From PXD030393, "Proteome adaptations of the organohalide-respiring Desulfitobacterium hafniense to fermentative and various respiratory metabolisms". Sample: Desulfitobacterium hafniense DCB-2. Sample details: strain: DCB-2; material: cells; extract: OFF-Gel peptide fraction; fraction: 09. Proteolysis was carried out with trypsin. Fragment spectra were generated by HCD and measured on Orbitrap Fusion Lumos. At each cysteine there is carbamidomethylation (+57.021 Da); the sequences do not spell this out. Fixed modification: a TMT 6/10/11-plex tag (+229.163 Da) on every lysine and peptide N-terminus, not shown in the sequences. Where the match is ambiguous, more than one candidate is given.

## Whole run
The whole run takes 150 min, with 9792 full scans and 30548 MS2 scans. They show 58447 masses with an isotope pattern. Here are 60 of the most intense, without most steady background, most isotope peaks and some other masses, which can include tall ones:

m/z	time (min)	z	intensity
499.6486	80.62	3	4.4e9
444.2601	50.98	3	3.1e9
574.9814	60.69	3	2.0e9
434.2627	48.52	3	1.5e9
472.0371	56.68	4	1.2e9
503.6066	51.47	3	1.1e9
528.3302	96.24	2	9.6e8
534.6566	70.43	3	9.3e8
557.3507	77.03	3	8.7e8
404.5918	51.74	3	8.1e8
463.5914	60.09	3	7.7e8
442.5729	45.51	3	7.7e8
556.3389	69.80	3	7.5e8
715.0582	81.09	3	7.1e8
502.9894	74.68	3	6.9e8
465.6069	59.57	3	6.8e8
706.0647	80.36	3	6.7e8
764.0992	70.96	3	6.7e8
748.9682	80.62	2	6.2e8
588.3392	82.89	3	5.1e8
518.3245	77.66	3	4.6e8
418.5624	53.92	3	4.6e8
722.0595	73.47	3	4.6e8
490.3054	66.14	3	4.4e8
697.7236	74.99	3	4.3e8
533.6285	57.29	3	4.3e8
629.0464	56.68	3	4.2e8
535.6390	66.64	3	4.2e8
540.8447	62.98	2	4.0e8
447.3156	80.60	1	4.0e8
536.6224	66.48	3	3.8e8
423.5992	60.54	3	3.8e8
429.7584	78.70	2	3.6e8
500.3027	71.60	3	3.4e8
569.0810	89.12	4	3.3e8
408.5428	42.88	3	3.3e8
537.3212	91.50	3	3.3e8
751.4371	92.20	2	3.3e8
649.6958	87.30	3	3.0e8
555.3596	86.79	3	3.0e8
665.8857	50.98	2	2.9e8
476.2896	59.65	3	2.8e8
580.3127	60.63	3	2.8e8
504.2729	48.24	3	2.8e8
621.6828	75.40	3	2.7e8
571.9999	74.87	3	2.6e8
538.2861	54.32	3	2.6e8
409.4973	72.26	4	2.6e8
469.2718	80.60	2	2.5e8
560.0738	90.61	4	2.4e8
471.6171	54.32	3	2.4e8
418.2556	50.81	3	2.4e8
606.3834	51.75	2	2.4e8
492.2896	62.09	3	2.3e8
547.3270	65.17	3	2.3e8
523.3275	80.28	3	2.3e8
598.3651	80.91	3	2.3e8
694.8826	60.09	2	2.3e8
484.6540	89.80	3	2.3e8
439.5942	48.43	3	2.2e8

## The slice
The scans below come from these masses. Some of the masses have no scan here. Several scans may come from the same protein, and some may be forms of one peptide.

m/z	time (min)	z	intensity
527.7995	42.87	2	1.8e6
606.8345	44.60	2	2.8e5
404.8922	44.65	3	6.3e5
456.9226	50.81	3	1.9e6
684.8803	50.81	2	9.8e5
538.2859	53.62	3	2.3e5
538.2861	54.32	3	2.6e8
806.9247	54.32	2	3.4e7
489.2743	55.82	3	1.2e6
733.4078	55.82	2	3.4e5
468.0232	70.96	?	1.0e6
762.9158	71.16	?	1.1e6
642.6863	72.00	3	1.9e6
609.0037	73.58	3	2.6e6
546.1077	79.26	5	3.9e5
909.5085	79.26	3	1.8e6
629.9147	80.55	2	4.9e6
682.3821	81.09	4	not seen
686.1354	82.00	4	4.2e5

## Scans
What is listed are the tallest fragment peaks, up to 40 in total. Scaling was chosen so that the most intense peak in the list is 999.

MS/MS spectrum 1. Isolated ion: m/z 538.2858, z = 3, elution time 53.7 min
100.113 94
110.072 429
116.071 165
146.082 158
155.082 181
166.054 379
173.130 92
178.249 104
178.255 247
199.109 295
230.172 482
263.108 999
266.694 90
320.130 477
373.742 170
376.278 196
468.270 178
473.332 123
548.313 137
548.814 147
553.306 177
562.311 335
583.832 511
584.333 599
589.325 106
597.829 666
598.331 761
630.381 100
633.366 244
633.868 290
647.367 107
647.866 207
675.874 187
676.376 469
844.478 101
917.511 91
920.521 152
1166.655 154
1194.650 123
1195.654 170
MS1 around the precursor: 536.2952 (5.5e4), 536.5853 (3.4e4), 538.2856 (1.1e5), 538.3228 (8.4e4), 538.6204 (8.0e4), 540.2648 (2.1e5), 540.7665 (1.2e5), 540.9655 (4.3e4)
Ranking:
1. IHRPSDTSAVGPM(ox), high, 99%
Protein: Urocanate reductase (Dhaf_4309, B8FUP4)
Fragment matches: 166.05 y1 +M(ox); 263.11 y2 +P; 320.13 y3 +G; 468.27 b6^2; 562.31 b8^2 +TS; 1194.65 b9 +A; 597.83 b9^2; 647.37 b10^2 +V; 675.87 b11^2 +G; 199.11 y2-CH4SO; 553.31 b8-H2O^2; 1166.66 a9; 110.07 imm H; 230.17 cleaved tag; 598.33 b9^2 iso1; 1195.65 b9 iso1

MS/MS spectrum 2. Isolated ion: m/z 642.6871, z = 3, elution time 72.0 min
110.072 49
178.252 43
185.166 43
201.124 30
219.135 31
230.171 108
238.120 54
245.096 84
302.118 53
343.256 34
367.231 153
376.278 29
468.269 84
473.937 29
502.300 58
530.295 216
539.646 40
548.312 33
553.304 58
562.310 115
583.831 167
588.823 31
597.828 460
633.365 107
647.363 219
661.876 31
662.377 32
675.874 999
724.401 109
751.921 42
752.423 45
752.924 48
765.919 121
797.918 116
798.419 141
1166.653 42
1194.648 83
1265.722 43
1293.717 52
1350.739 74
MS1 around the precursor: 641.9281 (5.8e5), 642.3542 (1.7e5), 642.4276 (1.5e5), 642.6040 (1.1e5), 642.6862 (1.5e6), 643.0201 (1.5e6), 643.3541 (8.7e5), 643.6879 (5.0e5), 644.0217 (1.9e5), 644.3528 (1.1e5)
Compared with scan 1, this peptide measures about 313.20 Da heavier. The peaks in common include scan 1's b6^2, b8^2, b9, b9^2, b10^2 and b11^2.
Ranking:
1. IHRPSDTSAVGPM(ox)LVT, high, 98%
Protein: Urocanate reductase (Dhaf_4309, B8FUP4)
Fragment matches: 219.14 y2 +VT; 343.26 b1 +I; 468.27 b6^2; 562.31 b8^2 +TS; 1194.65 b9 +A; 597.83 b9^2; 1293.72 b10 +V; 647.36 b10^2; 1350.74 b11 +G; 675.87 b11^2; 724.40 b12^2 +P; 797.92 b13^2 +M(ox); 201.12 y2-H2O; 553.30 b8-H2O^2; 588.82 b9-H2O^2; 1166.65 a9; 1265.72 a10; 245.10 int. PM(ox); 302.12 int. GPM(ox); 110.07 imm H; 230.17 cleaved tag; 798.42 b13^2 iso1

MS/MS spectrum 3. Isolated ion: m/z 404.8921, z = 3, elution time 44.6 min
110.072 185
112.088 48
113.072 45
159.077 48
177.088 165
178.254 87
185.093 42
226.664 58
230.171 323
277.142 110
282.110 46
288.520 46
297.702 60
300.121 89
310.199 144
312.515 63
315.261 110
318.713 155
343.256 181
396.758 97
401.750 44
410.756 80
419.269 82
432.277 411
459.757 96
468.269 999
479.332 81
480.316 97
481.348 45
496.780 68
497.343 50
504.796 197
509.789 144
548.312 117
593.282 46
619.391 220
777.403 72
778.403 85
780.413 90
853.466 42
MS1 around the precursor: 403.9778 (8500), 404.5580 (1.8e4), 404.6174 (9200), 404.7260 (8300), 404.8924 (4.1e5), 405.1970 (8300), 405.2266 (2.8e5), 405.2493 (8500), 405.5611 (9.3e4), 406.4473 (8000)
Ranking:
1. IHRPSDTSA, high, 99%
Protein: Urocanate reductase (Dhaf_4309, B8FUP4)
Fragment matches: 177.09 y2 +SA; 343.26 b1 +I; 480.32 b2 +H; 318.71 b3^2 +R; 410.76 b5^2 +PS; 468.27 b6^2 +D; 159.08 y2-H2O; 619.39 b3-NH3; 310.20 b3-NH3^2; 401.75 b5-H2O^2; 459.76 b6-NH3^2; 509.79 b7-H2O^2; 315.26 a1; 185.09 int. PS; 282.11 int. PSD-H2O; 300.12 int. PSD; 110.07 imm H; 112.09 imm R-NH3; 230.17 cleaved tag

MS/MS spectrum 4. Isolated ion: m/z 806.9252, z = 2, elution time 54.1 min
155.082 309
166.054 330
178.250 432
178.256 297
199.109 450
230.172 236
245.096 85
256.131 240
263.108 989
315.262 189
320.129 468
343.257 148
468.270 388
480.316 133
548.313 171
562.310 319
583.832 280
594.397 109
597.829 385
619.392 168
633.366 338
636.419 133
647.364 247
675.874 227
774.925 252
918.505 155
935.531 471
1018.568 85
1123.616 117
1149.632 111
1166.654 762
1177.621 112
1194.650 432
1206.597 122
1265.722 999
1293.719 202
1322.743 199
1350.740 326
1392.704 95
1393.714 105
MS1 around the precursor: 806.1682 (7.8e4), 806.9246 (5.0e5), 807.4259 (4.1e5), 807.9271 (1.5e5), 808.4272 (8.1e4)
Same neutral mass as scan 1, in a different charge state and at about the same time. Shared peaks include scan 1's b8^2, b9, b9^2, b10^2, b11^2, y1, y2 and y3.
Ranking:
1. IHRPSDTSAVGPM(ox), high, 98%
Protein: Urocanate reductase (Dhaf_4309, B8FUP4)
Fragment matches: 166.05 y1 +M(ox); 263.11 y2 +P; 320.13 y3 +G; 343.26 b1 +I; 480.32 b2 +H; 636.42 b3 +R; 935.53 b6 +PSD; 468.27 b6^2; 1123.62 b8 +TS; 562.31 b8^2; 1194.65 b9 +A; 597.83 b9^2; 1293.72 b10 +V; 647.36 b10^2; 1350.74 b11 +G; 675.87 b11^2; 199.11 y2-CH4SO; 245.10 y2-H2O; 256.13 y3-CH4SO; 1206.60 y12-CH4SO; 619.39 b3-NH3; 918.51 b6-NH3; 1018.57 b7-H2O; 1177.62 b9-NH3; 315.26 a1; 1166.65 a9; 1265.72 a10; 1322.74 a11; 774.93 prec-CH4SO^2; 155.08 int. GP; 230.17 cleaved tag

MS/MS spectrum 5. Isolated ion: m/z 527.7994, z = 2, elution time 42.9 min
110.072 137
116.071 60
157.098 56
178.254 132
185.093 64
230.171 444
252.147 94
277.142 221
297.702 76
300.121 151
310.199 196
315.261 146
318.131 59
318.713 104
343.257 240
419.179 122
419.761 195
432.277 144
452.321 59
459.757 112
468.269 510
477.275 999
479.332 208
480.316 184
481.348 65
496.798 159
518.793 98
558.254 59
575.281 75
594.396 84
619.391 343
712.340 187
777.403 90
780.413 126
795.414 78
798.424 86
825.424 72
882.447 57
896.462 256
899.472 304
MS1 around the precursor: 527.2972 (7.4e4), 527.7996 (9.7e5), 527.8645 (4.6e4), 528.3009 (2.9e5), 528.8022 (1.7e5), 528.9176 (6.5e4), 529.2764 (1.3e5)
Compared with scan 3, this peptide measures about 158.07 Da lighter. Shared peaks include scan 3's b1, b2 and b6^2.
Ranking:
1. IHRPSDT, fairly high, 95%
Protein: Urocanate reductase (Dhaf_4309, B8FUP4)
Fragment matches: 419.18 y4; 575.28 y5 +R; 712.34 y6 +H; 343.26 b1 +I; 480.32 b2 +H; 468.27 b6^2; 558.25 y5-NH3; 619.39 b3-NH3; 459.76 b6-NH3^2; 315.26 a1; 452.32 a2; 518.79 prec-H2O^2; 300.12 int. PSD; 110.07 imm H; 230.17 cleaved tag

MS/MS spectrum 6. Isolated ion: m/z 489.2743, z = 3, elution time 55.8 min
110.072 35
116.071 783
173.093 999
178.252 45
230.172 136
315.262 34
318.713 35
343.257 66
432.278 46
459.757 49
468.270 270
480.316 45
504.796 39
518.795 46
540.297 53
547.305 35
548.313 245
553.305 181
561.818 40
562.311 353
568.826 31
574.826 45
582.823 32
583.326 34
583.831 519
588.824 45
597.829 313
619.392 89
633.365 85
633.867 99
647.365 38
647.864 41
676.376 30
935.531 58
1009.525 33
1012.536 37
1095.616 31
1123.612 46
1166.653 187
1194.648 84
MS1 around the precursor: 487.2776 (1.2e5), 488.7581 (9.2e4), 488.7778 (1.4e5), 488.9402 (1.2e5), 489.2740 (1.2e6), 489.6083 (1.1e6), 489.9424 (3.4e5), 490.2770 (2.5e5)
Compared with scan 3, the neutral mass is about 253.15 Da heavier. Shared peaks include scan 3's b1, b2, b3^2 and b6^2.
Ranking:
1. IHRPSDTSAVGP, high, 99%
Protein: Urocanate reductase (Dhaf_4309, B8FUP4)
Fragment matches: 116.07 y1 +P; 173.09 y2 +G; 343.26 b1 +I; 480.32 b2 +H; 318.71 b3^2 +R; 935.53 b6 +PSD; 468.27 b6^2; 518.80 b7^2 +T; 1123.61 b8 +S; 562.31 b8^2; 1194.65 b9 +A; 597.83 b9^2; 647.37 b10^2 +V; 619.39 b3-NH3; 459.76 b6-NH3^2; 553.31 b8-H2O^2; 588.82 b9-H2O^2; 315.26 a1; 1095.62 a8; 1166.65 a9; 110.07 imm H; 230.17 cleaved tag; 647.86 b10^2 iso1

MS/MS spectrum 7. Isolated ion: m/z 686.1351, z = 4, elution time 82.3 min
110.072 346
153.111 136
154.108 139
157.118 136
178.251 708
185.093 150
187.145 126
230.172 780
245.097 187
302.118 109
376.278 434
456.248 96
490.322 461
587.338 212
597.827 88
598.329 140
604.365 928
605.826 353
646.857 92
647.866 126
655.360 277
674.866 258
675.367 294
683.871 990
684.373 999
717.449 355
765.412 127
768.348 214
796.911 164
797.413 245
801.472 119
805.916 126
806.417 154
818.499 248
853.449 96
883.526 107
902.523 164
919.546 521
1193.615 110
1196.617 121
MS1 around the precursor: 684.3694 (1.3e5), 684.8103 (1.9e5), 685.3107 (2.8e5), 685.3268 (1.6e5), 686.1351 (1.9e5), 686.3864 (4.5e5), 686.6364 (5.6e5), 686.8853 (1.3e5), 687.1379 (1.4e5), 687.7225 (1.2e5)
Ranking:
1. IH(ox)RPSDTSAVGPM(ox)LVTTLNNK, very low, 30%
2. IHRP(ox)SDTSAVGPM(ox)LVTTLNNK, very low, 30%
3. another sequence or form, low, 40%
The site of the modification is ambiguous.
Protein: Urocanate reductase (Dhaf_4309, B8FUP4), if the peptide is right
Fragment matches (first sequence): 376.28 y1 +K; 490.32 y2 +N; 604.37 y3 +N; 717.45 y4 +L; 818.50 y5 +T; 919.55 y6 +T; 605.83 b9^2; 655.36 b10^2 +V; 683.87 b11^2 +G; 456.25 b11^3; 805.92 b13^2 +PM(ox); 587.34 y3-NH3; 801.47 y5-NH3; 902.52 y6-NH3; 1193.62 b9-NH3; 674.87 b11-H2O^2; 796.91 b13-H2O^2; 853.45 b14-H2O^2; 185.09 int. PS; 245.10 int. PM(ox); 302.12 int. GPM(ox); 110.07 imm H; 230.17 cleaved tag; 675.37 b11-H2O^2 iso1; 684.37 b11^2 iso1; 797.41 b13-H2O^2 iso1; 806.42 b13^2 iso1

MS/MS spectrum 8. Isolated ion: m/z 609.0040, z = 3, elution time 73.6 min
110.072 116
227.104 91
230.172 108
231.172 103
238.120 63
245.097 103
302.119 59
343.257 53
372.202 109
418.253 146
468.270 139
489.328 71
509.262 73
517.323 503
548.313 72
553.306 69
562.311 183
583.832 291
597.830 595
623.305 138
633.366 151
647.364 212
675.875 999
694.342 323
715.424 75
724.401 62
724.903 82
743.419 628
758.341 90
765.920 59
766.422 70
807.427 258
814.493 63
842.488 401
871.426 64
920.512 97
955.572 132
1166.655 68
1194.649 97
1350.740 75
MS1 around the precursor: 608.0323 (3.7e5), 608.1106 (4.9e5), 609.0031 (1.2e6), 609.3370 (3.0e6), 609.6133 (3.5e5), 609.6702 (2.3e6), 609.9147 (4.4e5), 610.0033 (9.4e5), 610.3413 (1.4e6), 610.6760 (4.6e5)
Compared with scan 2, this peptide measures about 101.05 Da lighter. Shared peaks include scan 2's b6^2, b8^2, b9, b9^2, b10^2, b11, b11^2 and b12^2.
Ranking:
1. IHRPSDTSAVGPM(ox)LV, high, 98%
Protein: Urocanate reductase (Dhaf_4309, B8FUP4)
Fragment matches: 231.17 y2 +LV; 343.26 b1 +I; 468.27 b6^2; 562.31 b8^2 +TS; 1194.65 b9 +A; 597.83 b9^2; 647.36 b10^2 +V; 1350.74 b11 +G; 675.88 b11^2; 724.40 b12^2 +P; 553.31 b8-H2O^2; 1166.66 a9; 302.12 int. GPM(ox); 110.07 imm H; 230.17 cleaved tag; 724.90 b12^2 iso1

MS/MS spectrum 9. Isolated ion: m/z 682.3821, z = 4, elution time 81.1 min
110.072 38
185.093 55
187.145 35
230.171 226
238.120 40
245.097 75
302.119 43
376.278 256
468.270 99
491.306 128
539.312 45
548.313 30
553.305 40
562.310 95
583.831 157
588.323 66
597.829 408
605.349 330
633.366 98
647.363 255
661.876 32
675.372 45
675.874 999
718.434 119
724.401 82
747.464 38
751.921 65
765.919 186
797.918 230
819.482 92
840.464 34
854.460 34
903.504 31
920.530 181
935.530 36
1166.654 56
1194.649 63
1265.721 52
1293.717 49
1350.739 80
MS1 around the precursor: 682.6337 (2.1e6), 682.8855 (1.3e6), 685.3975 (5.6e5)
Against scan 2, the neutral mass is about 800.46 Da heavier. The peaks in common include that scan's b9, b9^2, b10, b10^2, b11, b11^2, b12^2 and b13^2.
Ranking:
1. IHRPSDTSAVGPM(ox)LVTTLNN(deam)K, fairly high, 95%
Protein: Urocanate reductase (Dhaf_4309, B8FUP4)
Fragment matches: 376.28 y1 +K; 491.31 y2 +N(deam); 605.35 y3 +N; 718.43 y4 +L; 819.48 y5 +T; 920.53 y6 +T; 935.53 b6; 468.27 b6^2; 562.31 b8^2 +TS; 1194.65 b9 +A; 597.83 b9^2; 1293.72 b10 +V; 647.36 b10^2; 1350.74 b11 +G; 675.87 b11^2; 724.40 b12^2 +P; 797.92 b13^2 +M(ox); 854.46 b14^2 +L; 588.32 y3-NH3; 903.50 y6-NH3; 553.31 b8-H2O^2; 1166.65 a9; 1265.72 a10; 185.09 int. PS; 245.10 int. PM(ox); 302.12 int. GPM(ox); 110.07 imm H; 230.17 cleaved tag

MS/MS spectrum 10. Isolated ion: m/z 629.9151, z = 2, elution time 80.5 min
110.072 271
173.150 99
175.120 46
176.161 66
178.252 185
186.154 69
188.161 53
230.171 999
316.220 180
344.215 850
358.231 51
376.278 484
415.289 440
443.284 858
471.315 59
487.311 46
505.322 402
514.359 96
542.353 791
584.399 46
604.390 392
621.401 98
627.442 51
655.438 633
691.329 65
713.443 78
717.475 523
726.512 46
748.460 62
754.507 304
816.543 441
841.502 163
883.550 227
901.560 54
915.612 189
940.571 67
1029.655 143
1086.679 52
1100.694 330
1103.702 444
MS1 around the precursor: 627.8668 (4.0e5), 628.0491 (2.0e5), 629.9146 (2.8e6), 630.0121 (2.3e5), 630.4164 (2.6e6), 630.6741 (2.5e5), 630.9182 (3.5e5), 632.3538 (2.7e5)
Ranking:
1. NVVLVEK, high, 99%
Protein: Urocanate reductase (Dhaf_4309, B8FUP4)
Fragment matches: 376.28 y1 +K; 505.32 y2 +E; 604.39 y3 +V; 717.48 y4 +L; 816.54 y5 +V; 915.61 y6 +V; 344.22 b1 +N; 443.28 b2 +V; 542.35 b3 +V; 655.44 b4 +L; 754.51 b5 +V; 883.55 b6 +E; 487.31 y2-H2O; 316.22 a1; 415.29 a2; 514.36 a3; 627.44 a4; 726.51 a5; 621.40 prec-NH3^2; 230.17 cleaved tag

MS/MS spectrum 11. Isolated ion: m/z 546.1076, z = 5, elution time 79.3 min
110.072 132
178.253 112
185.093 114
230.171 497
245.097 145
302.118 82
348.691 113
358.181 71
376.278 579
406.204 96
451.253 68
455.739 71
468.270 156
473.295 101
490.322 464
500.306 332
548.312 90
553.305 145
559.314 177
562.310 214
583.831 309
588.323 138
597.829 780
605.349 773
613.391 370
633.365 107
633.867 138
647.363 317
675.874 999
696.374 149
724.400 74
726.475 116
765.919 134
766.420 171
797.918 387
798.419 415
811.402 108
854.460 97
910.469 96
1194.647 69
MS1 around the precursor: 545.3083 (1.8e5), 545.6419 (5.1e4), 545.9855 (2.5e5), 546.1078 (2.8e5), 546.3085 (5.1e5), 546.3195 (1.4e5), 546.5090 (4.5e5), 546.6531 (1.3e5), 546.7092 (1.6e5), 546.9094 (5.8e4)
Same neutral mass as scan 9, at another charge, but 2 min earlier. A modification may sit on another residue here, which would move the fragments between the two sites. Recurring here: that scan's b9^2, b10^2, b11^2, b12^2, b13^2, b14^2, y1 and y3.
Ranking:
1. IHRPSDTSAVGPM(ox)LVTTLN(deam)NK, fairly high, 95%
Protein: Urocanate reductase (Dhaf_4309, B8FUP4)
Fragment matches: 376.28 y1 +K; 490.32 y2 +N; 605.35 y3 +N(deam); 468.27 b6^2; 562.31 b8^2 +TS; 1194.65 b9 +A; 597.83 b9^2; 647.36 b10^2 +V; 675.87 b11^2 +G; 724.40 b12^2 +P; 797.92 b13^2 +M(ox); 854.46 b14^2 +L; 473.30 y2-NH3; 588.32 y3-NH3; 553.31 b8-H2O^2; 185.09 int. PS; 245.10 int. PM(ox); 302.12 int. GPM(ox); 358.18 int. PM(ox)L; 110.07 imm H; 230.17 cleaved tag; 798.42 b13^2 iso1

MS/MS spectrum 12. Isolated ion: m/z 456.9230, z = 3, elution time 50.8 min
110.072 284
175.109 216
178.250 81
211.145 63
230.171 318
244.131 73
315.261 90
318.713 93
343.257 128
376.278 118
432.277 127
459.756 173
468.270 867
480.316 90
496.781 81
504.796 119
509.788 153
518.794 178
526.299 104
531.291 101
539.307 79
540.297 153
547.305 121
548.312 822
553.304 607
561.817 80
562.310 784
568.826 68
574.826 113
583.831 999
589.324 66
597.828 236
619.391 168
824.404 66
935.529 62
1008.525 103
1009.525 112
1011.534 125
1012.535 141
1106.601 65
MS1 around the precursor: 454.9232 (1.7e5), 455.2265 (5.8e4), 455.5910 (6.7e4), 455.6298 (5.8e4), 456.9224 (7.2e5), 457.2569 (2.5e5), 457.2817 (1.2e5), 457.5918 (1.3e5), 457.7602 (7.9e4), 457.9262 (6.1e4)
Relative to scan 6, this peptide measures about 97.05 Da lighter. Recurring here: scan 6's b1, b2, b3^2, b6, b6^2, b7^2, b8^2 and b9^2.
Ranking:
1. IHRPSDTSAVG, high, 99%
Protein: Urocanate reductase (Dhaf_4309, B8FUP4)
Fragment matches: 175.11 y2 +VG; 343.26 b1 +I; 480.32 b2 +H; 318.71 b3^2 +R; 935.53 b6 +PSD; 468.27 b6^2; 518.79 b7^2 +T; 562.31 b8^2 +S; 597.83 b9^2 +A; 619.39 b3-NH3; 459.76 b6-NH3^2; 509.79 b7-H2O^2; 553.30 b8-H2O^2; 315.26 a1; 110.07 imm H; 230.17 cleaved tag

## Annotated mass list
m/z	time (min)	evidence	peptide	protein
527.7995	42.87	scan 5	IHRPSDT	Urocanate reductase (B8FUP4)
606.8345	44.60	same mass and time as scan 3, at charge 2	IHRPSDTSA	Urocanate reductase (B8FUP4)
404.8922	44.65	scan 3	IHRPSDTSA	Urocanate reductase (B8FUP4)
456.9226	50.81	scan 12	IHRPSDTSAVG	Urocanate reductase (B8FUP4)
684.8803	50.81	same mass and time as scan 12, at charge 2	IHRPSDTSAVG	Urocanate reductase (B8FUP4)
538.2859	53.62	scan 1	IHRPSDTSAVGPM(ox)	Urocanate reductase (B8FUP4)
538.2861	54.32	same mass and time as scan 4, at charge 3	IHRPSDTSAVGPM(ox)	Urocanate reductase (B8FUP4)
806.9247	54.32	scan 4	IHRPSDTSAVGPM(ox)	Urocanate reductase (B8FUP4)
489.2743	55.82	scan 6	IHRPSDTSAVGP	Urocanate reductase (B8FUP4)
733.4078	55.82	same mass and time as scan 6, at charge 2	IHRPSDTSAVGP	Urocanate reductase (B8FUP4)
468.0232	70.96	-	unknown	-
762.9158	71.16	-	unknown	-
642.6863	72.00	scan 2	IHRPSDTSAVGPM(ox)LVT	Urocanate reductase (B8FUP4)
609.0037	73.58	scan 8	IHRPSDTSAVGPM(ox)LV	Urocanate reductase (B8FUP4)
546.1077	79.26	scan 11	IHRPSDTSAVGPM(ox)LVTTLN(deam)NK	Urocanate reductase (B8FUP4)
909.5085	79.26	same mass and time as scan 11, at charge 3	IHRPSDTSAVGPM(ox)LVTTLN(deam)NK	Urocanate reductase (B8FUP4)
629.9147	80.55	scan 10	NVVLVEK	Urocanate reductase (B8FUP4)
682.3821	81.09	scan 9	IHRPSDTSAVGPM(ox)LVTTLNN(deam)K	Urocanate reductase (B8FUP4)
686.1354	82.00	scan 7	IH(ox)RPSDTSAVGPM(ox)LVTTLNNK (only a guess)	Urocanate reductase (B8FUP4), if the peptide is right

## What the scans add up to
- Scans 1, 2, 3, 4, 5, 6, 8, 9, 10, 11 and 12: 9 peptides of Urocanate reductase (Dhaf_4309, B8FUP4). These scans cover residues 68-74 and 161-181 of its 598 residues. Scan 7 may belong here too.